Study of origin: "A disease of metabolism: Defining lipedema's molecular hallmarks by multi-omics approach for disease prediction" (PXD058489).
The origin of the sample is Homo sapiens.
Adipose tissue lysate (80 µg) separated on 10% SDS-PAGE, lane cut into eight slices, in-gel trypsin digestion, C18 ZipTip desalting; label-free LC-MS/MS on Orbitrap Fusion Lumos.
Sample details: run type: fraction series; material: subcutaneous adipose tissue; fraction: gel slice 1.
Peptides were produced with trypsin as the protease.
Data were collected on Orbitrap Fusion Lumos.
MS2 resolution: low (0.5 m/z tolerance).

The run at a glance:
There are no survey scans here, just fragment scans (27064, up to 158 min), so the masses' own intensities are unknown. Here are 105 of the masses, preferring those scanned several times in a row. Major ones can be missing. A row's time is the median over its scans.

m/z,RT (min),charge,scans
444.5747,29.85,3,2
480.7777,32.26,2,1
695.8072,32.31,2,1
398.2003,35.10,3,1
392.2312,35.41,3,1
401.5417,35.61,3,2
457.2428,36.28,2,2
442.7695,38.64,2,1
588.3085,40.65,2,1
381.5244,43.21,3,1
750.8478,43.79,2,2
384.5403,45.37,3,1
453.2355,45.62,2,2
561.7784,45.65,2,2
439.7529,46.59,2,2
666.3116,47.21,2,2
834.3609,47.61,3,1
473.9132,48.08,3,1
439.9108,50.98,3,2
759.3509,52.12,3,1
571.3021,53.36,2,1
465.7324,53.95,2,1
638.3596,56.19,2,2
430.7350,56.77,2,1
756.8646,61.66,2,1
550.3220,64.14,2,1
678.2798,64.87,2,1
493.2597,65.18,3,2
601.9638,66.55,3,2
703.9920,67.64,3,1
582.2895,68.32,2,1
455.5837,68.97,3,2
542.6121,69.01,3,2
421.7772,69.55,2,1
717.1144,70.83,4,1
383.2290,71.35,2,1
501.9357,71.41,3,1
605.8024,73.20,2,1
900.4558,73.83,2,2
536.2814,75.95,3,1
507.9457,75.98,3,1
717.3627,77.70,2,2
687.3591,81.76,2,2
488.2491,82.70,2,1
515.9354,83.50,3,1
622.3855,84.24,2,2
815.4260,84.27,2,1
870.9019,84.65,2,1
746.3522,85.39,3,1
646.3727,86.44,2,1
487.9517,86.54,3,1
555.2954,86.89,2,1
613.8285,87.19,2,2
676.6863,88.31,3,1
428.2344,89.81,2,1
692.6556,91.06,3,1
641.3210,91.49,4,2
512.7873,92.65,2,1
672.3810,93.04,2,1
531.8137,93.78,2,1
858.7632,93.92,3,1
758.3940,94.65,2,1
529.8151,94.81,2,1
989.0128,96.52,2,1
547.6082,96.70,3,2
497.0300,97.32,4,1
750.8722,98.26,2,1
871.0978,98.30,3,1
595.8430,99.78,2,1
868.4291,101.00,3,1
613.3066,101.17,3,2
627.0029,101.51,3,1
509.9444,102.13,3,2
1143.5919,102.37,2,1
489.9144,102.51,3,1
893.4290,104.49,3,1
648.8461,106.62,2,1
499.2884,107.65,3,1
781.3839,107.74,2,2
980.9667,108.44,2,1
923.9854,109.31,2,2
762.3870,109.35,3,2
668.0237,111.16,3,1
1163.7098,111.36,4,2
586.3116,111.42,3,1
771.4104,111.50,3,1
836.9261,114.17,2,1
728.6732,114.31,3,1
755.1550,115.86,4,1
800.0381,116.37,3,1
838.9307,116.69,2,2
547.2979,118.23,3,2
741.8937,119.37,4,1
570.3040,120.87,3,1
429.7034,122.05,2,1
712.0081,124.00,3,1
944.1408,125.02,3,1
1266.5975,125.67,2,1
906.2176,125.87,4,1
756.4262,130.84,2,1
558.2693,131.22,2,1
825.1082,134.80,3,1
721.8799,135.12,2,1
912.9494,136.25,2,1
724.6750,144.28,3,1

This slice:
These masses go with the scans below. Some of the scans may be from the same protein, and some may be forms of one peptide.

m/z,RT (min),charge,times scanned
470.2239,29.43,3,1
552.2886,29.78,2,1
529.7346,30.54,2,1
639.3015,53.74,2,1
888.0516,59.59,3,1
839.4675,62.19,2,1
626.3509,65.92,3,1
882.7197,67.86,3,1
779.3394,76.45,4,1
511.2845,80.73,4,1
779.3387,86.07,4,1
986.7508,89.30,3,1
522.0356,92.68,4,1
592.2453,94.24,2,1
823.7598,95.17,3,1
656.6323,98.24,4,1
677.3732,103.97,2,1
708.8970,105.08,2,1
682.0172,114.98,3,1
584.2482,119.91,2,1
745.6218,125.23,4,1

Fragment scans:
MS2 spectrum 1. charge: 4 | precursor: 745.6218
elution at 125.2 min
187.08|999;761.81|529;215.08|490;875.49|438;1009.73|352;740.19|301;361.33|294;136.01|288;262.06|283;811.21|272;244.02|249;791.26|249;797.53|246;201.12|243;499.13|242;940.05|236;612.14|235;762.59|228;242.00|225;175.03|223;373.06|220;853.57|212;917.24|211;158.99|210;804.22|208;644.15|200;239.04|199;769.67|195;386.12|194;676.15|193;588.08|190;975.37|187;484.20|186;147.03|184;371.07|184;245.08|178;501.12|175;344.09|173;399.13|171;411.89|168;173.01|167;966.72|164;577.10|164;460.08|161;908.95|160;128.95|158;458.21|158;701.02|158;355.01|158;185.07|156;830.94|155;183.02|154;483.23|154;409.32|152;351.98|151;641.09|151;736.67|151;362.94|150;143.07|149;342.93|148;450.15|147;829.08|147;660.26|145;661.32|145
Peptide matches:
#1 THLLSAAQGHM(ox)DEDVQEALLQIIQM(ox)R (prob. 0.99)
From: Uveal autoantigen with coiled-coil domains and ankyrin repeats (UACA, Q9BZF9)
Annotation:
187.08|999 "?";761.81|529 "b14²⁺";215.08|490 "?";875.49|438 "b16²⁺";1009.73|352 "?";740.19|301 "?";361.33|294 "?";136.01|288 "?";262.06|283 "?";811.21|272 "b15²⁺";244.02|249 "?";791.26|249 "?";797.53|246 "?";201.12|243 "?";499.13|242 "?";940.05|236 "b17²⁺";612.14|235 "?";762.59|228 "?";242.00|225 "?";175.03|223 "y1";373.06|220 "?";853.57|212 "?";917.24|211 "y7";158.99|210 "?";804.22|208 "?";644.15|200 "?";239.04|199 "b2";769.67|195 "?";386.12|194 "?";676.15|193 "y5";588.08|190 "?";975.37|187 "b18²⁺";484.20|186 "?";147.03|184 "?";371.07|184 "?";245.08|178 "?";501.12|175 "?";344.09|173 "?";399.13|171 "?";411.89|168 "?";173.01|167 "?";966.72|164 "?";577.10|164 "?";460.08|161 "?";908.95|160 "y15²⁺";128.95|158 "?";458.21|158 "?";701.02|158 "?";355.01|158 "?";185.07|156 "?";830.94|155 "?";183.02|154 "?";483.23|154 "?";409.32|152 "?";351.98|151 "b3";641.09|151 "?";736.67|151 "?";362.94|150 "?";143.07|149 "?";342.93|148 "?";450.15|147 "y3";829.08|147 "?";660.26|145 "?";661.32|145 "?"

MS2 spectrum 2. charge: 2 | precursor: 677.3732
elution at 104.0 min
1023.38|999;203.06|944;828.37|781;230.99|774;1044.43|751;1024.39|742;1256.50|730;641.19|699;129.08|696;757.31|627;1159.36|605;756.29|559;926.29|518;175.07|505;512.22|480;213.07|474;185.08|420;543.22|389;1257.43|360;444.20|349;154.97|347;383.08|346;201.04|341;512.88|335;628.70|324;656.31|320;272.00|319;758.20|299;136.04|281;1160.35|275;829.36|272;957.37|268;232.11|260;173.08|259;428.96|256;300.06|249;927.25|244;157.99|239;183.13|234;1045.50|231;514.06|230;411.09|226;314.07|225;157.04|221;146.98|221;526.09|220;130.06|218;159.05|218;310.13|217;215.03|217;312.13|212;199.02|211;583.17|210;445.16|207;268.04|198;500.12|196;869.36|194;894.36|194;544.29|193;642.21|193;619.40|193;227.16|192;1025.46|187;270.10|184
Peptide matches:
#1 PPDSEATLVLVGR (prob. 0.99)
From: Band 3 anion transport protein (SLC4A1, P02730)
Annotation:
1023.38|999 "b10";203.06|944 "?";828.37|781 "y8";230.99|774 "?";1044.43|751 "y10";1024.39|742 "b10+i";1256.50|730 "y12";641.19|699 "?";129.08|696 "?";757.31|627 "y7";1159.36|605 "y11";756.29|559 "?";926.29|518 "?";175.07|505 "y1";512.22|480 "?";213.07|474 "?";185.08|420 "?";543.22|389 "y5";1257.43|360 "y12+i";444.20|349 "y4";154.97|347 "?";383.08|346 "?";201.04|341 "?";512.88|335 "?";628.70|324 "y12²⁺";656.31|320 "y6";272.00|319 "?";758.20|299 "y7+i";136.04|281 "?";1160.35|275 "y11+i";829.36|272 "y8+i";957.37|268 "y9";232.11|260 "?";173.08|259 "?";428.96|256 "?";300.06|249 "?";927.25|244 "?";157.99|239 "y1-NH3";183.13|234 "?";1045.50|231 "y10+i";514.06|230 "?";411.09|226 "?";314.07|225 "y3-NH3";157.04|221 "y1-H2O";146.98|221 "?";526.09|220 "b5";130.06|218 "?";159.05|218 "?";310.13|217 "b3";215.03|217 "y2-NH3";312.13|212 "?";199.02|211 "?";583.17|210 "?";445.16|207 "?";268.04|198 "?";500.12|196 "?";869.36|194 "?";894.36|194 "?";544.29|193 "?";642.21|193 "?";619.40|193 "?";227.16|192 "?";1025.46|187 "?";270.10|184 "?"

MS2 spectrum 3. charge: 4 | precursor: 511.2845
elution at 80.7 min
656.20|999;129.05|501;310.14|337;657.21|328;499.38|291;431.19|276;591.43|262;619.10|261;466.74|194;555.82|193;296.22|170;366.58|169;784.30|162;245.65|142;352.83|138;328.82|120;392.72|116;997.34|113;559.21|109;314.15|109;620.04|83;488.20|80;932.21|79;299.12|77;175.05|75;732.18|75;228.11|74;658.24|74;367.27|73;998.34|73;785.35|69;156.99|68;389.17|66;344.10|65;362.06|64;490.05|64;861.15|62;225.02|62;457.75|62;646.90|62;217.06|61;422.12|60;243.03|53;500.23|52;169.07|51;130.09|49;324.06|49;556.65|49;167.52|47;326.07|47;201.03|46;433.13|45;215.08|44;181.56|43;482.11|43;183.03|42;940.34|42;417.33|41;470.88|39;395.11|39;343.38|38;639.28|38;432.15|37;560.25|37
Peptide matches:
#1 HSHAGELEALGGVKPAVLTR (prob. 0.99)
From: Band 3 anion transport protein (SLC4A1, P02730)
Annotation:
656.20|999 "y6";129.05|501 "?";310.14|337 "b6²⁺";657.21|328 "y6+i";499.38|291 "y10²⁺";431.19|276 "b8²⁺";591.43|262 "y12²⁺";619.10|261 "b6";466.74|194 "b9²⁺";555.82|193 "y11²⁺";296.22|170 "?";366.58|169 "b7²⁺";784.30|162 "y7";245.65|142 "b5²⁺";352.83|138 "?";328.82|120 "y6²⁺";392.72|116 "y7²⁺";997.34|113 "y10";559.21|109 "y5";314.15|109 "?";620.04|83 "b6+i";488.20|80 "y4";932.21|79 "b9";299.12|77 "?";175.05|75 "y1";732.18|75 "b7";228.11|74 "?";658.24|74 "?";367.27|73 "?";998.34|73 "y10+i";785.35|69 "y7+i";156.99|68 "y1-H2O";389.17|66 "y3";344.10|65 "?";362.06|64 "b3";490.05|64 "b5";861.15|62 "b8";225.02|62 "b2";457.75|62 "?";646.90|62 "?";217.06|61 "?";422.12|60 "?";243.03|53 "?";500.23|52 "?";169.07|51 "?";130.09|49 "?";324.06|49 "?";556.65|49 "?";167.52|47 "?";326.07|47 "?";201.03|46 "?";433.13|45 "?";215.08|44 "?";181.56|43 "?";482.11|43 "?";183.03|42 "?";940.34|42 "y9";417.33|41 "?";470.88|39 "?";395.11|39 "?";343.38|38 "?";639.28|38 "?";432.15|37 "?";560.25|37 "y5+i"

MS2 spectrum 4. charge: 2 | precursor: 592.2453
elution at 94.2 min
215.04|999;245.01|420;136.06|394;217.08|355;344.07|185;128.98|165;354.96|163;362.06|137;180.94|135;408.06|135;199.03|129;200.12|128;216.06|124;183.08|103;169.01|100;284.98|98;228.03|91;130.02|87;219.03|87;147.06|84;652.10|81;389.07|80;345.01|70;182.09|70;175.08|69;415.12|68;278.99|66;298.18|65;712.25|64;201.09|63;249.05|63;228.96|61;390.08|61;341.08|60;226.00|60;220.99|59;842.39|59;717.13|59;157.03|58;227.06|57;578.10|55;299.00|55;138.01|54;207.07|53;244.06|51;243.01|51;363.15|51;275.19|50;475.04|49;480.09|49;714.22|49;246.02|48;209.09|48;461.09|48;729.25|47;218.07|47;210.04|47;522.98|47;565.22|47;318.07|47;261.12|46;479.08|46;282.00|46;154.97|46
Peptide matches:
#1 DEYDEVAM(ox)PV (prob. 0.99)
From: Band 3 anion transport protein (SLC4A1, P02730)
Annotation:
215.04|999 "y2";245.01|420 "b2";136.06|394 "Y immonium";217.08|355 "a2";344.07|185 "y3-H2O";128.98|165 "?";354.96|163 "?";362.06|137 "y3";180.94|135 "?";408.06|135 "b3";199.03|129 "?";200.12|128 "?";216.06|124 "?";183.08|103 "?";169.01|100 "?";284.98|98 "?";228.03|91 "?";130.02|87 "?";219.03|87 "?";147.06|84 "?";652.10|81 "b5";389.07|80 "?";345.01|70 "?";182.09|70 "?";175.08|69 "?";415.12|68 "y4-H2O";278.99|66 "?";298.18|65 "?";712.25|64 "?";201.09|63 "?";249.05|63 "?";228.96|61 "?";390.08|61 "?";341.08|60 "?";226.00|60 "?";220.99|59 "?";842.39|59 "?";717.13|59 "?";157.03|58 "?";227.06|57 "?";578.10|55 "?";299.00|55 "?";138.01|54 "?";207.07|53 "?";244.06|51 "?";243.01|51 "?";363.15|51 "?";275.19|50 "?";475.04|49 "?";480.09|49 "?";714.22|49 "?";246.02|48 "?";209.09|48 "?";461.09|48 "?";729.25|47 "?";218.07|47 "?";210.04|47 "?";522.98|47 "?";565.22|47 "?";318.07|47 "?";261.12|46 "?";479.08|46 "?";282.00|46 "?";154.97|46 "?"

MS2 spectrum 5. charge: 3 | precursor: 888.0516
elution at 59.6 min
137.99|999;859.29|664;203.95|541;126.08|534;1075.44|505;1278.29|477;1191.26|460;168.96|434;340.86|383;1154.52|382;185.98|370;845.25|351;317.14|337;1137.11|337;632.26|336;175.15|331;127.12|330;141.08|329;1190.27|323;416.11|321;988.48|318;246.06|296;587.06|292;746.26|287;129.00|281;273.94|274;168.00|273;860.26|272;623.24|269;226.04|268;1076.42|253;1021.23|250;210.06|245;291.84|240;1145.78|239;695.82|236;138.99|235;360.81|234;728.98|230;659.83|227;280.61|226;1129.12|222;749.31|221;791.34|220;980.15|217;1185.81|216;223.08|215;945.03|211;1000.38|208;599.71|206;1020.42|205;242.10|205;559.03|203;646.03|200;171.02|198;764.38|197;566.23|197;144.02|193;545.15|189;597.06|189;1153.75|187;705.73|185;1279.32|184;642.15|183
Peptide matches:
#1 GSM(ox)PAYSGNNM(ox)DKSDSELNSEVAAR (prob. 0.99)
From: Plasma membrane ascorbate-dependent reductase CYBRD1 (CYBRD1, Q53TN4)
Annotation:
137.99|999 "?";859.29|664 "y8";203.95|541 "?";126.08|534 "?";1075.44|505 "y10";1278.29|477 "?";1191.26|460 "?";168.96|434 "?";340.86|383 "?";1154.52|382 "?";185.98|370 "?";845.25|351 "?";317.14|337 "y3";1137.11|337 "?";632.26|336 "y6";175.15|331 "y1";127.12|330 "?";141.08|329 "?";1190.27|323 "?";416.11|321 "y4";988.48|318 "y9";246.06|296 "y2";587.06|292 "?";746.26|287 "y7";129.00|281 "?";273.94|274 "b3-H2O";168.00|273 "?";860.26|272 "y8+i";623.24|269 "b6";226.04|268 "?";1076.42|253 "y10+i";1021.23|250 "?";210.06|245 "?";291.84|240 "?";1145.78|239 "?";695.82|236 "?";138.99|235 "?";360.81|234 "?";728.98|230 "?";659.83|227 "?";280.61|226 "?";1129.12|222 "?";749.31|221 "?";791.34|220 "?";980.15|217 "?";1185.81|216 "y22²⁺";223.08|215 "?";945.03|211 "?";1000.38|208 "?";599.71|206 "?";1020.42|205 "y19²⁺";242.10|205 "?";559.03|203 "?";646.03|200 "?";171.02|198 "?";764.38|197 "?";566.23|197 "?";144.02|193 "?";545.15|189 "y5";597.06|189 "?";1153.75|187 "?";705.73|185 "?";1279.32|184 "?";642.15|183 "?"

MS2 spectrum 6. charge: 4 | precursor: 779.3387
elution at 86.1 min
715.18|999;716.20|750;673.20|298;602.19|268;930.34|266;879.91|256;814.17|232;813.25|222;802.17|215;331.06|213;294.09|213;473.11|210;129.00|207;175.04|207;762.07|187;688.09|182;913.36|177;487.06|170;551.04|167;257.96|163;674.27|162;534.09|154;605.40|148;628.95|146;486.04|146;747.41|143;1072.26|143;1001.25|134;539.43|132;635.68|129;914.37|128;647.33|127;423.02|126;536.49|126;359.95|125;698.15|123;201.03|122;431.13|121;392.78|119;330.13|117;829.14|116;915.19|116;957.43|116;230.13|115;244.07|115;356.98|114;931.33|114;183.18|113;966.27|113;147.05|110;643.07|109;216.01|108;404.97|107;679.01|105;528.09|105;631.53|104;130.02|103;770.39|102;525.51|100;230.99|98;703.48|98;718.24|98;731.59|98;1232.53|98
Peptide matches:
#1 RKQDDADQDM(ox)M(ox)MAGMASQAAQEAEINAR (prob. 0.30)
#2 RKQDDADQDM(ox)MM(ox)AGMASQAAQEAEINAR (prob. 0.30)
#3 RKQDDADQDMM(ox)M(ox)AGMASQAAQEAEINAR (prob. 0.30)
From: Laminin subunit gamma-1 (LAMC1, P11047)
Annotation, taking the likeliest candidate:
715.18|999 "?";716.20|750 "?";673.20|298 "y6";602.19|268 "y5";930.34|266 "y8";879.91|256 "?";814.17|232 "?";813.25|222 "b14²⁺";802.17|215 "y7";331.06|213 "?";294.09|213 "?";473.11|210 "y4";129.00|207 "a1";175.04|207 "y1";762.07|187 "?";688.09|182 "?";913.36|177 "?";487.06|170 "?";551.04|167 "?";257.96|163 "?";674.27|162 "y6+i";534.09|154 "?";605.40|148 "?";628.95|146 "?";486.04|146 "?";747.41|143 "?";1072.26|143 "b9 or y10";1001.25|134 "y9";539.43|132 "?";635.68|129 "?";914.37|128 "?";647.33|127 "?";423.02|126 "?";536.49|126 "?";359.95|125 "y3";698.15|123 "?";201.03|122 "?";431.13|121 "?";392.78|119 "?";330.13|117 "?";829.14|116 "?";915.19|116 "?";957.43|116 "?";230.13|115 "?";244.07|115 "?";356.98|114 "?";931.33|114 "y8+i";183.18|113 "?";966.27|113 "?";147.05|110 "?";643.07|109 "?";216.01|108 "?";404.97|107 "?";679.01|105 "?";528.09|105 "b4";631.53|104 "?";130.02|103 "?";770.39|102 "?";525.51|100 "?";230.99|98 "?";703.48|98 "?";718.24|98 "?";731.59|98 "?";1232.53|98 "?"

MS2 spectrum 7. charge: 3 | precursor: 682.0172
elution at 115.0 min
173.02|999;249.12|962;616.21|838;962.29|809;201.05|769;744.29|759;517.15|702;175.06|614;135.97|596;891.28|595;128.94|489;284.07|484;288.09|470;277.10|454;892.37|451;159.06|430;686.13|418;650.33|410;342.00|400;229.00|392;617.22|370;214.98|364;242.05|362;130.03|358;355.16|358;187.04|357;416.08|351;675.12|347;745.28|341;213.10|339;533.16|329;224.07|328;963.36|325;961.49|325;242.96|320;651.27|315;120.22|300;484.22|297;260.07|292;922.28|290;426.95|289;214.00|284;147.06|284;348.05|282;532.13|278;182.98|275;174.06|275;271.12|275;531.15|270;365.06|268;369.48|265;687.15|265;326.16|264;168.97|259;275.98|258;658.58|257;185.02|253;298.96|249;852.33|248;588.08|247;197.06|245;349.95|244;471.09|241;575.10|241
Peptide matches:
#1 ASTIFSTGTESAFQVTQIR (prob. 0.99)
From: Zinc finger ZZ-type and EF-hand domain-containing protein 1 (ZZEF1, O43149)
Annotation:
173.02|999 "?";249.12|962 "?";616.21|838 "y5";962.29|809 "y8";201.05|769 "?";744.29|759 "y6";517.15|702 "y4";175.06|614 "y1";135.97|596 "?";891.28|595 "y7";128.94|489 "?";284.07|484 "?";288.09|470 "y2";277.10|454 "?";892.37|451 "?";159.06|430 "b2";686.13|418 "?";650.33|410 "?";342.00|400 "?";229.00|392 "?";617.22|370 "y5+i";214.98|364 "?";242.05|362 "?";130.03|358 "?";355.16|358 "?";187.04|357 "?";416.08|351 "y3";675.12|347 "?";745.28|341 "y6+i";213.10|339 "?";533.16|329 "?";224.07|328 "?";963.36|325 "y8+i";961.49|325 "?";242.96|320 "?";651.27|315 "?";120.22|300 "?";484.22|297 "?";260.07|292 "b3";922.28|290 "?";426.95|289 "?";214.00|284 "?";147.06|284 "?";348.05|282 "?";532.13|278 "?";182.98|275 "?";174.06|275 "?";271.12|275 "y2-NH3";531.15|270 "?";365.06|268 "?";369.48|265 "?";687.15|265 "?";326.16|264 "?";168.97|259 "?";275.98|258 "?";658.58|257 "?";185.02|253 "?";298.96|249 "?";852.33|248 "?";588.08|247 "?";197.06|245 "?";349.95|244 "?";471.09|241 "?";575.10|241 "?"

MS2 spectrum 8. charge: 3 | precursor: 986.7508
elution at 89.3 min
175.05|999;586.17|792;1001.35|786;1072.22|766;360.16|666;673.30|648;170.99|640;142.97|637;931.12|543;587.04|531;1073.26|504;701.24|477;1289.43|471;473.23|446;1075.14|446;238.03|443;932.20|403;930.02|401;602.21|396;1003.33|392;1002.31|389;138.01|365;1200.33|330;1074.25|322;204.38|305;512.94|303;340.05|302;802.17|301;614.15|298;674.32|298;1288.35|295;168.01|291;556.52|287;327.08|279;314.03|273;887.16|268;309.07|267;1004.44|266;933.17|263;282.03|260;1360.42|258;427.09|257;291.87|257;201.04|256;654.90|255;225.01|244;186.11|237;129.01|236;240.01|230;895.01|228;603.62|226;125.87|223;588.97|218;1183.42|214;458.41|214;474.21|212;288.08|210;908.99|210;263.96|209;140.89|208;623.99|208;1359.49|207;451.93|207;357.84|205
Peptide matches:
#1 KQDDADQDM(ox)M(ox)MAGMASQAAQEAEINAR (prob. 0.20)
#2 KQDDADQDM(ox)MMAGM(ox)ASQAAQEAEINAR (prob. 0.20)
#3 KQDDADQDMM(ox)MAGM(ox)ASQAAQEAEINAR (prob. 0.15)
#4 KQDDADQDMMM(ox)AGM(ox)ASQAAQEAEINAR (prob. 0.15)
From: Laminin subunit gamma-1 (LAMC1, P11047), if the peptide is right
Annotation, taking the likeliest candidate:
175.05|999 "y1";586.17|792 "?";1001.35|786 "y9";1072.22|766 "y10";360.16|666 "y3";673.30|648 "y6";170.99|640 "?";142.97|637 "?";931.12|543 "?";587.04|531 "?";1073.26|504 "y10+i";701.24|477 "?";1289.43|471 "?";473.23|446 "y4";1075.14|446 "?";238.03|443 "?";932.20|403 "?";930.02|401 "?";602.21|396 "y5";1003.33|392 "?";1002.31|389 "y9+i";138.01|365 "?";1200.33|330 "y11";1074.25|322 "?";204.38|305 "?";512.94|303 "?";340.05|302 "?";802.17|301 "y7";614.15|298 "?";674.32|298 "y6+i";1288.35|295 "?";168.01|291 "?";556.52|287 "?";327.08|279 "?";314.03|273 "?";887.16|268 "?";309.07|267 "?";1004.44|266 "?";933.17|263 "?";282.03|260 "?";1360.42|258 "?";427.09|257 "?";291.87|257 "?";201.04|256 "?";654.90|255 "?";225.01|244 "?";186.11|237 "?";129.01|236 "b2²⁺";240.01|230 "b2-NH3";895.01|228 "?";603.62|226 "?";125.87|223 "?";588.97|218 "?";1183.42|214 "y11-NH3";458.41|214 "?";474.21|212 "?";288.08|210 "?";908.99|210 "?";263.96|209 "?";140.89|208 "?";623.99|208 "?";1359.49|207 "?";451.93|207 "?";357.84|205 "?"

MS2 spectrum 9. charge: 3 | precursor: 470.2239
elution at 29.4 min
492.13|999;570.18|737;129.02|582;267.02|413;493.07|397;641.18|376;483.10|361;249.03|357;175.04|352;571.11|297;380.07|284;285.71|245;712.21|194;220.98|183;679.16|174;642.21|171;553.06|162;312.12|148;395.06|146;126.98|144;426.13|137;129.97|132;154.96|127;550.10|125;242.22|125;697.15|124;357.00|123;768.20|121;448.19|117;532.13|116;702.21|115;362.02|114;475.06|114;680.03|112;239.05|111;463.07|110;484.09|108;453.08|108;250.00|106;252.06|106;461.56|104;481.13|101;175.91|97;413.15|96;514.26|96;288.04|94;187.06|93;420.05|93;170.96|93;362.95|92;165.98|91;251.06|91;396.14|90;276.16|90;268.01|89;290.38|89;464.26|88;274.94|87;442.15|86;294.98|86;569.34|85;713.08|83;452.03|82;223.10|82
Peptide matches:
#1 EHLTSEAASGNHR (prob. 0.99)
From: Uveal autoantigen with coiled-coil domains and ankyrin repeats (UACA, Q9BZF9)
Annotation:
492.13|999 "b10²⁺";570.18|737 "y5";129.02|582 "?";267.02|413 "b2";493.07|397 "?";641.18|376 "y6";483.10|361 "y4";249.03|357 "b2-H2O";175.04|352 "y1";571.11|297 "y5+i";380.07|284 "b3";285.71|245 "?";712.21|194 "y7";220.98|183 "?";679.16|174 "?";642.21|171 "y6+i";553.06|162 "?";312.12|148 "y2";395.06|146 "?";126.98|144 "?";426.13|137 "y3";129.97|132 "?";154.96|127 "?";550.10|125 "?";242.22|125 "?";697.15|124 "b6";357.00|123 "?";768.20|121 "b7";448.19|117 "?";532.13|116 "?";702.21|115 "?";362.02|114 "?";475.06|114 "?";680.03|112 "?";239.05|111 "a2";463.07|110 "?";484.09|108 "y4+i";453.08|108 "?";250.00|106 "?";252.06|106 "?";461.56|104 "?";481.13|101 "b4";175.91|97 "?";413.15|96 "?";514.26|96 "?";288.04|94 "?";187.06|93 "?";420.05|93 "b8²⁺";170.96|93 "?";362.95|92 "?";165.98|91 "?";251.06|91 "?";396.14|90 "?";276.16|90 "?";268.01|89 "?";290.38|89 "?";464.26|88 "?";274.94|87 "?";442.15|86 "?";294.98|86 "?";569.34|85 "?";713.08|83 "y7+i";452.03|82 "?";223.10|82 "?"

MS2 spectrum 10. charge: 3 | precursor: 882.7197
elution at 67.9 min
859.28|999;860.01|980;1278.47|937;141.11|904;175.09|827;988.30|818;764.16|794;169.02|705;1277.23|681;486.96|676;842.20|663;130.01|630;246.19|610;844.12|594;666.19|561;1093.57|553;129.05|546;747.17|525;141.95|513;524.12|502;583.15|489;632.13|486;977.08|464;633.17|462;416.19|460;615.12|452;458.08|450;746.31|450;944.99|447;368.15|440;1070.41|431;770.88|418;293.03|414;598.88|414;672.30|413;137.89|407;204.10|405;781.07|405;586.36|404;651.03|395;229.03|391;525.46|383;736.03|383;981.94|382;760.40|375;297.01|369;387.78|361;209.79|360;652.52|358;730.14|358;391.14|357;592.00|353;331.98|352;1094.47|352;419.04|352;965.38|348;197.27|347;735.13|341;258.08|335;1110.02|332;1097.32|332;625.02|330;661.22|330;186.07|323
Compared with scan 5, the neutral mass is about 16.00 Da lighter. The peaks in common include scan 5's y1, y2, y4, y6, y7, y8 and y9.
Peptide matches:
#1 GSMPAYSGNNM(ox)DKSDSELNSEVAAR (prob. 0.90)
From: Plasma membrane ascorbate-dependent reductase CYBRD1 (CYBRD1, Q53TN4)
Annotation:
859.28|999 "y8";860.01|980 "?";1278.47|937 "?";141.11|904 "?";175.09|827 "y1";988.30|818 "y9";764.16|794 "?";169.02|705 "?";1277.23|681 "?";486.96|676 "?";842.20|663 "?";130.01|630 "?";246.19|610 "y2";844.12|594 "?";666.19|561 "?";1093.57|553 "?";129.05|546 "?";747.17|525 "?";141.95|513 "?";524.12|502 "?";583.15|489 "?";632.13|486 "y6";977.08|464 "y18²⁺";633.17|462 "?";416.19|460 "y4";615.12|452 "?";458.08|450 "?";746.31|450 "y7";944.99|447 "?";368.15|440 "?";1070.41|431 "?";770.88|418 "?";293.03|414 "?";598.88|414 "?";672.30|413 "?";137.89|407 "?";204.10|405 "?";781.07|405 "?";586.36|404 "?";651.03|395 "?";229.03|391 "?";525.46|383 "?";736.03|383 "?";981.94|382 "?";760.40|375 "?";297.01|369 "?";387.78|361 "?";209.79|360 "?";652.52|358 "?";730.14|358 "?";391.14|357 "?";592.00|353 "?";331.98|352 "?";1094.47|352 "?";419.04|352 "?";965.38|348 "?";197.27|347 "?";735.13|341 "y20³⁺";258.08|335 "?";1110.02|332 "?";1097.32|332 "?";625.02|330 "?";661.22|330 "?";186.07|323 "?"

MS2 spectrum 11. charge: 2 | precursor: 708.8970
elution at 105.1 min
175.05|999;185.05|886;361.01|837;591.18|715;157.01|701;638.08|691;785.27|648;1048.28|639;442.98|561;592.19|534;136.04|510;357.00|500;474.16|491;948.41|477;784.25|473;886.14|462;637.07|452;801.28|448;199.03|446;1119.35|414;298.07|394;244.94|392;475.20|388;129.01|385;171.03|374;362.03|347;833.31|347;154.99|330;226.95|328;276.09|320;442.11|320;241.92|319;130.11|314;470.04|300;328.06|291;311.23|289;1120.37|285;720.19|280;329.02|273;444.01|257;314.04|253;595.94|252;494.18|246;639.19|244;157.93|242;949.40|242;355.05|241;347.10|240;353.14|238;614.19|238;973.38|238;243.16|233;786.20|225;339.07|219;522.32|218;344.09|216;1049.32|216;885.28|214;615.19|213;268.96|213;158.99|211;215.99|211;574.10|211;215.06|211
Peptide matches:
#1 ALLASQLEPTFAR (prob. 0.99)
From: Aminopeptidase Q (LVRN, Q6Q4G3)
Annotation:
175.05|999 "y1";185.05|886 "b2";361.01|837 "?";591.18|715 "y5";157.01|701 "a2 or y1-H2O";638.08|691 "?";785.27|648 "?";1048.28|639 "y9";442.98|561 "?";592.19|534 "?";136.04|510 "?";357.00|500 "?";474.16|491 "?";948.41|477 "?";784.25|473 "?";886.14|462 "?";637.07|452 "?";801.28|448 "?";199.03|446 "?";1119.35|414 "y10";298.07|394 "b3";244.94|392 "?";475.20|388 "?";129.01|385 "?";171.03|374 "?";362.03|347 "?";833.31|347 "y7";154.99|330 "?";226.95|328 "?";276.09|320 "?";442.11|320 "?";241.92|319 "?";130.11|314 "?";470.04|300 "?";328.06|291 "?";311.23|289 "?";1120.37|285 "y10+i";720.19|280 "y6";329.02|273 "?";444.01|257 "?";314.04|253 "?";595.94|252 "?";494.18|246 "y4";639.19|244 "?";157.93|242 "?";949.40|242 "?";355.05|241 "?";347.10|240 "?";353.14|238 "?";614.19|238 "?";973.38|238 "?";243.16|233 "?";786.20|225 "?";339.07|219 "?";522.32|218 "?";344.09|216 "?";1049.32|216 "y9+i";885.28|214 "?";615.19|213 "?";268.96|213 "?";158.99|211 "?";215.99|211 "?";574.10|211 "y5-NH3";215.06|211 "?"

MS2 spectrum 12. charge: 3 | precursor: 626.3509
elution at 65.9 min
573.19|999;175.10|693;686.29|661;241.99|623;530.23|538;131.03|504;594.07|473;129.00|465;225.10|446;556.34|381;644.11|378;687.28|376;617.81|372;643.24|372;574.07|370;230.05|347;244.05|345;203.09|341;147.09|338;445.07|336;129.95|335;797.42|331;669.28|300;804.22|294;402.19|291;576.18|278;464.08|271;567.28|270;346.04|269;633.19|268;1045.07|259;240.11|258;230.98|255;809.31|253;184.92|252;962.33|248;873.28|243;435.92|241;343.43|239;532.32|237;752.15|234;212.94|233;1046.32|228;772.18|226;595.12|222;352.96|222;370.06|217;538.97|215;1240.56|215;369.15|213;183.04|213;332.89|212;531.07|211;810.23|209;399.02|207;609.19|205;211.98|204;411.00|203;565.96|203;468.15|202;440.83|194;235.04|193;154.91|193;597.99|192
Peptide matches:
#1 LQQSHPLSATQIQVK(carb)R (prob. 0.90)
From: Spectrin alpha chain, non-erythrocytic 1 (SPTAN1, Q13813)
Annotation:
573.19|999 "y4";175.10|693 "y1";686.29|661 "y5";241.99|623 "b2";530.23|538 "?";131.03|504 "?";594.07|473 "b5 or y10²⁺";129.00|465 "?";225.10|446 "?";556.34|381 "?";644.11|378 "?";687.28|376 "y5+i";617.81|372 "?";643.24|372 "?";574.07|370 "y4+i";230.05|347 "?";244.05|345 "?";203.09|341 "?";147.09|338 "?";445.07|336 "y3";129.95|335 "?";797.42|331 "?";669.28|300 "?";804.22|294 "b7";402.19|291 "?";576.18|278 "b5-H2O";464.08|271 "?";567.28|270 "?";346.04|269 "y2";633.19|268 "?";1045.07|259 "?";240.11|258 "?";230.98|255 "?";809.31|253 "y14-H2O²⁺";184.92|252 "?";962.33|248 "b9";873.28|243 "b8-H2O or y15-H2O²⁺";435.92|241 "?";343.43|239 "?";532.32|237 "b10²⁺";752.15|234 "?";212.94|233 "?";1046.32|228 "?";772.18|226 "?";595.12|222 "?";352.96|222 "?";370.06|217 "b3";538.97|215 "?";1240.56|215 "?";369.15|213 "?";183.04|213 "?";332.89|212 "?";531.07|211 "?";810.23|209 "?";399.02|207 "?";609.19|205 "?";211.98|204 "?";411.00|203 "?";565.96|203 "?";468.15|202 "?";440.83|194 "?";235.04|193 "?";154.91|193 "?";597.99|192 "?"

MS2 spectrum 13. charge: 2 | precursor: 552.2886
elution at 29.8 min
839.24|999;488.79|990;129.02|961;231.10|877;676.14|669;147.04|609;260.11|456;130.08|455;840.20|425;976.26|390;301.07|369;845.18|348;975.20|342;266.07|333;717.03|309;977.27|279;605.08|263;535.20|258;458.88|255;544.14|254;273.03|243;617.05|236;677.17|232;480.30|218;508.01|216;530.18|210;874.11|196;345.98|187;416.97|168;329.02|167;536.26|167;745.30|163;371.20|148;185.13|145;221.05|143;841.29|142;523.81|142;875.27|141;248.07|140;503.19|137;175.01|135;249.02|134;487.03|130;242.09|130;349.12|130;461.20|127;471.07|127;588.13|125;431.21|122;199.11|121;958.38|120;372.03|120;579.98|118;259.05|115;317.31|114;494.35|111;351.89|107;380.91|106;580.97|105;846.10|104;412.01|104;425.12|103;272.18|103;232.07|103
Peptide matches:
#1 KVSASSGDPQK (prob. 0.60)
#2 KTEEIAQER (prob. 0.15)
From: Adenosine receptor A1 (ADORA1, P30542), if the peptide is right
Annotation, taking the likeliest candidate:
839.24|999 "?";488.79|990 "?";129.02|961 "y1-H2O";231.10|877 "?";676.14|669 "?";147.04|609 "y1";260.11|456 "?";130.08|455 "?";840.20|425 "?";976.26|390 "?";301.07|369 "?";845.18|348 "?";975.20|342 "y10";266.07|333 "?";717.03|309 "?";977.27|279 "?";605.08|263 "?";535.20|258 "?";458.88|255 "?";544.14|254 "y5";273.03|243 "?";617.05|236 "b7";677.17|232 "?";480.30|218 "?";508.01|216 "?";530.18|210 "?";874.11|196 "?";345.98|187 "?";416.97|168 "?";329.02|167 "?";536.26|167 "?";745.30|163 "?";371.20|148 "?";185.13|145 "?";221.05|143 "?";841.29|142 "?";523.81|142 "?";875.27|141 "?";248.07|140 "?";503.19|137 "?";175.01|135 "?";249.02|134 "?";487.03|130 "y4";242.09|130 "?";349.12|130 "?";461.20|127 "?";471.07|127 "?";588.13|125 "?";431.21|122 "?";199.11|121 "?";958.38|120 "?";372.03|120 "?";579.98|118 "?";259.05|115 "?";317.31|114 "?";494.35|111 "?";351.89|107 "?";380.91|106 "?";580.97|105 "?";846.10|104 "?";412.01|104 "?";425.12|103 "?";272.18|103 "?";232.07|103 "?"

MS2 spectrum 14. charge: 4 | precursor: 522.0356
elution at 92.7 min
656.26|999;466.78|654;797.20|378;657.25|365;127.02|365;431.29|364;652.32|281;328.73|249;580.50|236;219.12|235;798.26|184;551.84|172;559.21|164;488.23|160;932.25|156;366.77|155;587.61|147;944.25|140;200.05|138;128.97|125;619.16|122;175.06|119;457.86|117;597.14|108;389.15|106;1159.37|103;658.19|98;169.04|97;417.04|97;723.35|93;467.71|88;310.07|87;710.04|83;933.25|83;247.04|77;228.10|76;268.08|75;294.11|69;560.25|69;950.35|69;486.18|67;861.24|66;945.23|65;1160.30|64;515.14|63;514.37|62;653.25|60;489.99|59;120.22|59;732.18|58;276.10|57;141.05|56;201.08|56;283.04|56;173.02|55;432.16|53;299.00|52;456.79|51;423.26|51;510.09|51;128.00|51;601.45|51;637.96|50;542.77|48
Against scan 3, this peptide measures about 43.00 Da heavier. The peaks in common include that scan's b9, b9²⁺, y1, y3, y4, y5, y6 and y6²⁺.
Peptide matches:
#1 HSHAGELEALGGVK(carb)PAVLTR (prob. 0.90)
From: Band 3 anion transport protein (SLC4A1, P02730)
Annotation:
656.26|999 "y6";466.78|654 "b9²⁺";797.20|378 "?";657.25|365 "y6+i";127.02|365 "?";431.29|364 "b8²⁺";652.32|281 "?";328.73|249 "y6²⁺";580.50|236 "b12²⁺";219.12|235 "?";798.26|184 "?";551.84|172 "b11²⁺ or y16³⁺";559.21|164 "y5";488.23|160 "y4";932.25|156 "b9";366.77|155 "b7²⁺";587.61|147 "?";944.25|140 "?";200.05|138 "?";128.97|125 "?";619.16|122 "b6";175.06|119 "y1";457.86|117 "?";597.14|108 "?";389.15|106 "y3";1159.37|103 "b12";658.19|98 "?";169.04|97 "?";417.04|97 "?";723.35|93 "?";467.71|88 "?";310.07|87 "b6²⁺";710.04|83 "?";933.25|83 "b9+i";247.04|77 "?";228.10|76 "?";268.08|75 "?";294.11|69 "?";560.25|69 "y5+i";950.35|69 "?";486.18|67 "?";861.24|66 "b8";945.23|65 "?";1160.30|64 "b12+i";515.14|63 "?";514.37|62 "?";653.25|60 "?";489.99|59 "b5";120.22|59 "?";732.18|58 "b7";276.10|57 "y2";141.05|56 "?";201.08|56 "?";283.04|56 "?";173.02|55 "?";432.16|53 "?";299.00|52 "?";456.79|51 "?";423.26|51 "?";510.09|51 "?";128.00|51 "?";601.45|51 "?";637.96|50 "?";542.77|48 "b11-H2O²⁺"

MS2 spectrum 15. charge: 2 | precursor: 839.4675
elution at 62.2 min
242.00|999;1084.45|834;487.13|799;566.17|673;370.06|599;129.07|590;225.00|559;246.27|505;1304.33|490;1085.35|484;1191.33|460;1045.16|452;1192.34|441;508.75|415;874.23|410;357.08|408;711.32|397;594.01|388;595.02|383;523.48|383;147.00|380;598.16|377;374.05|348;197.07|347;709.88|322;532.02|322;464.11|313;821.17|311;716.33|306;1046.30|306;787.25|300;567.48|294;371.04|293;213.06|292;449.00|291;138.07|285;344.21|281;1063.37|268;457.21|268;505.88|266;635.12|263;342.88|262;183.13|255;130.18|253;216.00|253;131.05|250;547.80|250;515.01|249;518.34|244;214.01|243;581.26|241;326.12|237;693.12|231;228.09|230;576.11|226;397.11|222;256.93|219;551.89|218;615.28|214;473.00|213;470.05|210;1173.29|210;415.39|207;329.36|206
Against scan 12, this peptide measures about 199.11 Da lighter. The peaks in common include that scan's b2 and b3. Shifted by that mass: that scan's y2 to 147.00 (y1 here), y4 to 374.05 (y3 here), y5 to 487.13 (y4 here).
Peptide matches:
#1 LQQSHPLSATQIQVK (prob. 0.99)
From: Spectrin alpha chain, non-erythrocytic 1 (SPTAN1, Q13813)
Annotation:
242.00|999 "b2";1084.45|834 "y10";487.13|799 "y4";566.17|673 "?";370.06|599 "b3";129.07|590 "y1-H2O";225.00|559 "b2-NH3";246.27|505 "?";1304.33|490 "b12";1085.35|484 "y10+i";1191.33|460 "b11";1045.16|452 "?";1192.34|441 "?";508.75|415 "?";874.23|410 "y8";357.08|408 "?";711.32|397 "?";594.01|388 "b5";595.02|383 "?";523.48|383 "?";147.00|380 "y1";598.16|377 "?";374.05|348 "y3";197.07|347 "?";709.88|322 "?";532.02|322 "?";464.11|313 "?";821.17|311 "?";716.33|306 "y6";1046.30|306 "?";787.25|300 "y7";567.48|294 "?";371.04|293 "?";213.06|292 "?";449.00|291 "?";138.07|285 "?";344.21|281 "?";1063.37|268 "b10";457.21|268 "b4";505.88|266 "?";635.12|263 "?";342.88|262 "?";183.13|255 "?";130.18|253 "?";216.00|253 "?";131.05|250 "?";547.80|250 "?";515.01|249 "?";518.34|244 "?";214.01|243 "?";581.26|241 "?";326.12|237 "?";693.12|231 "?";228.09|230 "y2-H2O";576.11|226 "b5-H2O";397.11|222 "?";256.93|219 "?";551.89|218 "?";615.28|214 "y5";473.00|213 "?";470.05|210 "y4-NH3";1173.29|210 "b11-H2O";415.39|207 "?";329.36|206 "?"

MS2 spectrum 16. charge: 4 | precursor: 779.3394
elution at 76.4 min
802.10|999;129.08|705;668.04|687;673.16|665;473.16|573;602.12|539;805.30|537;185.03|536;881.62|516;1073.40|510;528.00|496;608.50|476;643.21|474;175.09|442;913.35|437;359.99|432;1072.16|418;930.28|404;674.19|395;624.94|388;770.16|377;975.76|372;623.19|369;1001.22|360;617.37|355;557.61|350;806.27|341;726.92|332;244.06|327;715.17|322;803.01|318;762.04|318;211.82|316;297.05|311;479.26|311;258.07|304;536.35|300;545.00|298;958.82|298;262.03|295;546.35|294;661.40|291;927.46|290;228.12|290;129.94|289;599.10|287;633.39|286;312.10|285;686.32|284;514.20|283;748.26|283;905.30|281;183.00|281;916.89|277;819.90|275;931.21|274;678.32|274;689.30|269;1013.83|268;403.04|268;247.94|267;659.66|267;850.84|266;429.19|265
Peptide matches:
#1 RKQDDADQDMMM(ox)AGM(ox)ASQAAQEAEINAR (prob. 0.50)
#2 RKQDDADQDMM(ox)MAGM(ox)ASQAAQEAEINAR (prob. 0.20)
#3 RKQDDADQDM(ox)MMAGM(ox)ASQAAQEAEINAR (prob. 0.20)
From: Laminin subunit gamma-1 (LAMC1, P11047)
Annotation, taking the likeliest candidate:
802.10|999 "y7";129.08|705 "?";668.04|687 "?";673.16|665 "y6";473.16|573 "y4";602.12|539 "y5";805.30|537 "b14²⁺";185.03|536 "?";881.62|516 "?";1073.40|510 "?";528.00|496 "b4";608.50|476 "?";643.21|474 "b5";175.09|442 "y1";913.35|437 "?";359.99|432 "y3";1072.16|418 "y10 or b9";930.28|404 "y8";674.19|395 "?";624.94|388 "?";770.16|377 "?";975.76|372 "?";623.19|369 "?";1001.22|360 "y9";617.37|355 "?";557.61|350 "?";806.27|341 "?";726.92|332 "?";244.06|327 "?";715.17|322 "?";803.01|318 "y7+i";762.04|318 "?";211.82|316 "?";297.05|311 "?";479.26|311 "b8²⁺";258.07|304 "?";536.35|300 "?";545.00|298 "?";958.82|298 "?";262.03|295 "?";546.35|294 "?";661.40|291 "?";927.46|290 "?";228.12|290 "?";129.94|289 "?";599.10|287 "?";633.39|286 "?";312.10|285 "?";686.32|284 "?";514.20|283 "?";748.26|283 "?";905.30|281 "b16-H2O²⁺";183.00|281 "?";916.89|277 "?";819.90|275 "?";931.21|274 "y8+i";678.32|274 "?";689.30|269 "?";1013.83|268 "?";403.04|268 "?";247.94|267 "?";659.66|267 "?";850.84|266 "?";429.19|265 "?"

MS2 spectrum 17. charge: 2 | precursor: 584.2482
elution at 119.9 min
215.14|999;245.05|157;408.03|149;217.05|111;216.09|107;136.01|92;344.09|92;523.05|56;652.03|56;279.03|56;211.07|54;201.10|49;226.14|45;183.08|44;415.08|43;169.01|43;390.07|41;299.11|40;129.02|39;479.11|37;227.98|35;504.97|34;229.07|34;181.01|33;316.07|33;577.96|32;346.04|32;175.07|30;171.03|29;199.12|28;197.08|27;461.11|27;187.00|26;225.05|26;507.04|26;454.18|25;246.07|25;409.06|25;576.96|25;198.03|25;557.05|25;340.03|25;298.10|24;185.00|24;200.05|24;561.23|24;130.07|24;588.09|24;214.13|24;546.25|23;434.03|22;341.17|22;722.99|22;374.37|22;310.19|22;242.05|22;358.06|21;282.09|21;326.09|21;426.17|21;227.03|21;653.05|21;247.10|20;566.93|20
Against scan 4, the neutral mass is about 15.99 Da lighter. Recurring here: scan 4's b2, b3, b5 and y2. Shifted by that mass: scan 4's y3 to 346.04.
Peptide matches:
#1 DEYDEVAMPV (prob. 0.99)
From: Band 3 anion transport protein (SLC4A1, P02730)
Annotation:
215.14|999 "y2";245.05|157 "b2";408.03|149 "b3";217.05|111 "a2";216.09|107 "?";136.01|92 "Y immonium";344.09|92 "?";523.05|56 "b4";652.03|56 "b5";279.03|56 "?";211.07|54 "?";201.10|49 "?";226.14|45 "?";183.08|44 "?";415.08|43 "?";169.01|43 "?";390.07|41 "b3-H2O";299.11|40 "?";129.02|39 "?";479.11|37 "?";227.98|35 "?";504.97|34 "?";229.07|34 "?";181.01|33 "?";316.07|33 "?";577.96|32 "?";346.04|32 "y3";175.07|30 "?";171.03|29 "?";199.12|28 "?";197.08|27 "?";461.11|27 "?";187.00|26 "?";225.05|26 "?";507.04|26 "?";454.18|25 "?";246.07|25 "?";409.06|25 "b3+i";576.96|25 "?";198.03|25 "?";557.05|25 "?";340.03|25 "?";298.10|24 "?";185.00|24 "?";200.05|24 "?";561.23|24 "?";130.07|24 "?";588.09|24 "?";214.13|24 "?";546.25|23 "?";434.03|22 "?";341.17|22 "?";722.99|22 "?";374.37|22 "?";310.19|22 "?";242.05|22 "?";358.06|21 "?";282.09|21 "?";326.09|21 "?";426.17|21 "?";227.03|21 "?";653.05|21 "b5+i";247.10|20 "?";566.93|20 "?"

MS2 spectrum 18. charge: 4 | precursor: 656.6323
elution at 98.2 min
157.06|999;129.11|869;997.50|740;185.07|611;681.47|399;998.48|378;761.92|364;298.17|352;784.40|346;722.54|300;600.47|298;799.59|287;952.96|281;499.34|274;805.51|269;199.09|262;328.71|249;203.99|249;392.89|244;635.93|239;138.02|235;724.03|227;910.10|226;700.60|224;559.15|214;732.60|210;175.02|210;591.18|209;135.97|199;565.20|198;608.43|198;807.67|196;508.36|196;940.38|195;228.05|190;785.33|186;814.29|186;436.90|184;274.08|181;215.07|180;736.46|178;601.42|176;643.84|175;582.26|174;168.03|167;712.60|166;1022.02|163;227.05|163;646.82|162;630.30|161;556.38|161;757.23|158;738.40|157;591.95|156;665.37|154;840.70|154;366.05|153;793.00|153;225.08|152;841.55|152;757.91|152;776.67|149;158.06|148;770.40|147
Relative to scan 14, this peptide measures about 538.39 Da heavier. The peaks in common include scan 14's y1, y5 and y6²⁺.
Peptide matches:
#1 ALLLK(carb)HSHAGELEALGGVKPAVLTR (prob. 0.85)
From: Band 3 anion transport protein (SLC4A1, P02730)
Annotation:
157.06|999 "a2 or y1-H2O";129.11|869 "?";997.50|740 "y10";185.07|611 "b2";681.47|399 "y20³⁺";998.48|378 "y10+i";761.92|364 "?";298.17|352 "b3";784.40|346 "y7";722.54|300 "?";600.47|298 "?";799.59|287 "?";952.96|281 "y19²⁺";499.34|274 "?";805.51|269 "?";199.09|262 "?";328.71|249 "y6²⁺";203.99|249 "?";392.89|244 "y7²⁺";635.93|239 "?";138.02|235 "?";724.03|227 "?";910.10|226 "?";700.60|224 "?";559.15|214 "y5";732.60|210 "?";175.02|210 "y1";591.18|209 "?";135.97|199 "?";565.20|198 "?";608.43|198 "?";807.67|196 "?";508.36|196 "?";940.38|195 "y9";228.05|190 "?";785.33|186 "y7+i";814.29|186 "?";436.90|184 "?";274.08|181 "?";215.07|180 "?";736.46|178 "?";601.42|176 "?";643.84|175 "?";582.26|174 "b5 or y12-H2O²⁺";168.03|167 "?";712.60|166 "y14²⁺";1022.02|163 "?";227.05|163 "?";646.82|162 "?";630.30|161 "?";556.38|161 "?";757.23|158 "b14²⁺";738.40|157 "?";591.95|156 "?";665.37|154 "?";840.70|154 "?";366.05|153 "?";793.00|153 "?";225.08|152 "?";841.55|152 "?";757.91|152 "?";776.67|149 "?";158.06|148 "?";770.40|147 "?"

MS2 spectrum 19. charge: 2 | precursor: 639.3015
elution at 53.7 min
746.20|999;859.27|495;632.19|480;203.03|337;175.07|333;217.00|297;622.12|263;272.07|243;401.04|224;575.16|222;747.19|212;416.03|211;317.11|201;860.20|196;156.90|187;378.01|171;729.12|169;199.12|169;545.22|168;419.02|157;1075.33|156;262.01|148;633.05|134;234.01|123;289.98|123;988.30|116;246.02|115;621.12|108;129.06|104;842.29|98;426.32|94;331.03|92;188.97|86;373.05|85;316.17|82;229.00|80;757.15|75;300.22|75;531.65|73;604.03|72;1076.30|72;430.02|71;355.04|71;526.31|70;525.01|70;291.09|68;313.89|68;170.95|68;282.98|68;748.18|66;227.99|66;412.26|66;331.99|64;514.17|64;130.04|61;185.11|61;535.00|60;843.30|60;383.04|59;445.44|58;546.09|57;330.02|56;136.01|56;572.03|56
Relative to scan 10, this peptide measures about 1368.55 Da lighter. Shared peaks include scan 10's y1, y2, y4, y6, y7, y8 and y9.
Peptide matches:
#1 SDSELNSEVAAR (prob. 0.99)
From: Plasma membrane ascorbate-dependent reductase CYBRD1 (CYBRD1, Q53TN4)
Annotation:
746.20|999 "y7";859.27|495 "y8";632.19|480 "y6";203.03|337 "b2";175.07|333 "y1";217.00|297 "?";622.12|263 "?";272.07|243 "b3-H2O";401.04|224 "b4-H2O";575.16|222 "?";747.19|212 "y7+i";416.03|211 "y4";317.11|201 "y3";860.20|196 "y8+i";156.90|187 "y1-H2O";378.01|171 "?";729.12|169 "?";199.12|169 "?";545.22|168 "y5";419.02|157 "b4";1075.33|156 "y10";262.01|148 "a3";633.05|134 "y6+i";234.01|123 "?";289.98|123 "b3";988.30|116 "y9";246.02|115 "y2";621.12|108 "?";129.06|104 "?";842.29|98 "y8-NH3";426.32|94 "?";331.03|92 "?";188.97|86 "?";373.05|85 "?";316.17|82 "?";229.00|80 "y2-NH3";757.15|75 "?";300.22|75 "?";531.65|73 "?";604.03|72 "?";1076.30|72 "y10+i";430.02|71 "?";355.04|71 "?";526.31|70 "?";525.01|70 "?";291.09|68 "?";313.89|68 "?";170.95|68 "?";282.98|68 "?";748.18|66 "?";227.99|66 "y2-H2O";412.26|66 "?";331.99|64 "?";514.17|64 "b5-H2O";130.04|61 "?";185.11|61 "b2-H2O";535.00|60 "?";843.30|60 "y8-NH3+i";383.04|59 "?";445.44|58 "?";546.09|57 "y5+i";330.02|56 "?";136.01|56 "?";572.03|56 "?"

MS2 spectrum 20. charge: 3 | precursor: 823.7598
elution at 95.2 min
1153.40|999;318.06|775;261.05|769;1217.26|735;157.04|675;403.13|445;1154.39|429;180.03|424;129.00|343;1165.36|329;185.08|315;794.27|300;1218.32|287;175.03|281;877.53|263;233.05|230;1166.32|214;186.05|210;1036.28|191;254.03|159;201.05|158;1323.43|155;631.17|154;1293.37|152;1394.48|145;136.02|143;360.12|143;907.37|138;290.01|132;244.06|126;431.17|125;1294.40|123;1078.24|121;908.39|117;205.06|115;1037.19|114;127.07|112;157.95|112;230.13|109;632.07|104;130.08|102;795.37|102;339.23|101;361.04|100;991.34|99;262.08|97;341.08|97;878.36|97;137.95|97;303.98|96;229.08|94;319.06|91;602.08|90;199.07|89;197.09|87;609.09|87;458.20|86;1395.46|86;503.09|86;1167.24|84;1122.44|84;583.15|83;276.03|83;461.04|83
Peptide matches:
#1 ALSSEGK(carb)PYVTKEELYQNLTR (prob. 0.90)
From: Spectrin alpha chain, non-erythrocytic 1 (SPTAN1, Q13813)
Annotation:
1153.40|999 "?";318.06|775 "?";261.05|769 "?";1217.26|735 "?";157.04|675 "a2";403.13|445 "?";1154.39|429 "?";180.03|424 "b4²⁺";129.00|343 "?";1165.36|329 "y9";185.08|315 "b2";794.27|300 "y6";1218.32|287 "?";175.03|281 "y1";877.53|263 "y14²⁺";233.05|230 "?";1166.32|214 "y9+i";186.05|210 "?";1036.28|191 "y8";254.03|159 "b3-H2O";201.05|158 "?";1323.43|155 "?";631.17|154 "y5";1293.37|152 "y10";1394.48|145 "y11";136.02|143 "Y immonium";360.12|143 "?";907.37|138 "y7";290.01|132 "?";244.06|126 "a3";431.17|125 "?";1294.40|123 "y10+i";1078.24|121 "?";908.39|117 "?";205.06|115 "?";1037.19|114 "y8+i";127.07|112 "?";157.95|112 "?";230.13|109 "?";632.07|104 "?";130.08|102 "?";795.37|102 "y6+i";339.23|101 "?";361.04|100 "?";991.34|99 "y16²⁺";262.08|97 "?";341.08|97 "b4-H2O";878.36|97 "?";137.95|97 "?";303.98|96 "?";229.08|94 "?";319.06|91 "?";602.08|90 "?";199.07|89 "?";197.09|87 "?";609.09|87 "?";458.20|86 "?";1395.46|86 "y11+i";503.09|86 "y4";1167.24|84 "?";1122.44|84 "?";583.15|83 "y9²⁺";276.03|83 "y2";461.04|83 "?"

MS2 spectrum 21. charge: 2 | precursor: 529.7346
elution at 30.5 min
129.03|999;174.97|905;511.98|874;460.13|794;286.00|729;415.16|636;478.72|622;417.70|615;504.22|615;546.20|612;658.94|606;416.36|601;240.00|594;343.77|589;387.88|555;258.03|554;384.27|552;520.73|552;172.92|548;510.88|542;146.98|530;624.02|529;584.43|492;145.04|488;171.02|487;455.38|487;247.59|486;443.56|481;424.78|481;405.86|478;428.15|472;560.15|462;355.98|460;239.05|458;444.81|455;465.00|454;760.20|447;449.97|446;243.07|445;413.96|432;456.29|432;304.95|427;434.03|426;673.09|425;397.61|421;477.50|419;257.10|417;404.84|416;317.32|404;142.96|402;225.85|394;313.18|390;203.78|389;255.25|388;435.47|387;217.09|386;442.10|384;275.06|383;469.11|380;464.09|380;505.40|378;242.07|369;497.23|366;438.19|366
Peptide matches:
#1 SGGDAGGGGGPGGR (prob. 0.90)
From: Isoform 2 of NEDD8-conjugating enzyme Ubc12 (UBE2M, P61081-2)
Annotation:
129.03|999 "?";174.97|905 "y1";511.98|874 "?";460.13|794 "?";286.00|729 "?";415.16|636 "?";478.72|622 "?";417.70|615 "?";504.22|615 "?";546.20|612 "?";658.94|606 "?";416.36|601 "?";240.00|594 "?";343.77|589 "?";387.88|555 "?";258.03|554 "?";384.27|552 "?";520.73|552 "p-H2O²⁺";172.92|548 "?";510.88|542 "?";146.98|530 "?";624.02|529 "?";584.43|492 "?";145.04|488 "b2";171.02|487 "?";455.38|487 "?";247.59|486 "?";443.56|481 "?";424.78|481 "?";405.86|478 "?";428.15|472 "?";560.15|462 "?";355.98|460 "?";239.05|458 "?";444.81|455 "?";465.00|454 "?";760.20|447 "?";449.97|446 "?";243.07|445 "?";413.96|432 "?";456.29|432 "?";304.95|427 "?";434.03|426 "?";673.09|425 "b10";397.61|421 "?";477.50|419 "?";257.10|417 "?";404.84|416 "?";317.32|404 "?";142.96|402 "?";225.85|394 "?";313.18|390 "?";203.78|389 "?";255.25|388 "?";435.47|387 "?";217.09|386 "?";442.10|384 "?";275.06|383 "?";469.11|380 "?";464.09|380 "?";505.40|378 "?";242.07|369 "?";497.23|366 "?";438.19|366 "?"

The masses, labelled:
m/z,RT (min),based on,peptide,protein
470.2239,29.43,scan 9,EHLTSEAASGNHR,UACA
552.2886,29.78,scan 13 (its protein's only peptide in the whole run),KVSASSGDPQK (uncertain),"ADORA1, if the peptide is right (rests on one peptide)"
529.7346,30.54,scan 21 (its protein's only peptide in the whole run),SGGDAGGGGGPGGR,UBE2M (rests on one peptide)
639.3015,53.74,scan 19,SDSELNSEVAAR,CYBRD1
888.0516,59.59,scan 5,GSM(ox)PAYSGNNM(ox)DKSDSELNSEVAAR,CYBRD1
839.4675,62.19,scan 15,LQQSHPLSATQIQVK,SPTAN1
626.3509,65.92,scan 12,LQQSHPLSATQIQVK(carb)R,SPTAN1
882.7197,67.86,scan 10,GSMPAYSGNNM(ox)DKSDSELNSEVAAR,CYBRD1
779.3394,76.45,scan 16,RKQDDADQDMMM(ox)AGM(ox)ASQAAQEAEINAR (site uncertain),LAMC1
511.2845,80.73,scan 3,HSHAGELEALGGVKPAVLTR,SLC4A1
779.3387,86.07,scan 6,RKQDDADQDM(ox)M(ox)MAGMASQAAQEAEINAR (site uncertain),LAMC1
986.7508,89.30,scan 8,KQDDADQDM(ox)M(ox)MAGMASQAAQEAEINAR (only a guess),"LAMC1, if the peptide is right"
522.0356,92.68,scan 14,HSHAGELEALGGVK(carb)PAVLTR,SLC4A1
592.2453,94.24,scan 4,DEYDEVAM(ox)PV,SLC4A1
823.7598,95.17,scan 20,ALSSEGK(carb)PYVTKEELYQNLTR,SPTAN1
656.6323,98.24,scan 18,ALLLK(carb)HSHAGELEALGGVKPAVLTR,SLC4A1
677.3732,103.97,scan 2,PPDSEATLVLVGR,SLC4A1
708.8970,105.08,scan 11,ALLASQLEPTFAR,LVRN
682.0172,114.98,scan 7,ASTIFSTGTESAFQVTQIR,ZZEF1
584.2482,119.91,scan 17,DEYDEVAMPV,SLC4A1
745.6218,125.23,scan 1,THLLSAAQGHM(ox)DEDVQEALLQIIQM(ox)R,UACA

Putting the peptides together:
- Scans 1 and 9: 2 peptides of Uveal autoantigen with coiled-coil domains and ankyrin repeats (UACA, Q9BZF9). These scans cover residues 525-537 and 1386-1411 of its 1416 residues.
- Scans 2, 3, 4, 14, 17 and 18: 4 peptides of Band 3 anion transport protein (SLC4A1, P02730). These scans cover residues 156-180, 221-233 and 902-911 of its 911 residues.
- Scans 5, 10 and 19: 2 peptides of Plasma membrane ascorbate-dependent reductase CYBRD1 (CYBRD1, Q53TN4). These scans cover residues 247-271 of its 286 residues.
- Scans 12, 15 and 20: 3 peptides of Spectrin alpha chain, non-erythrocytic 1 (SPTAN1, Q13813). These scans cover residues 321-336 and 2415-2435 of its 2472 residues.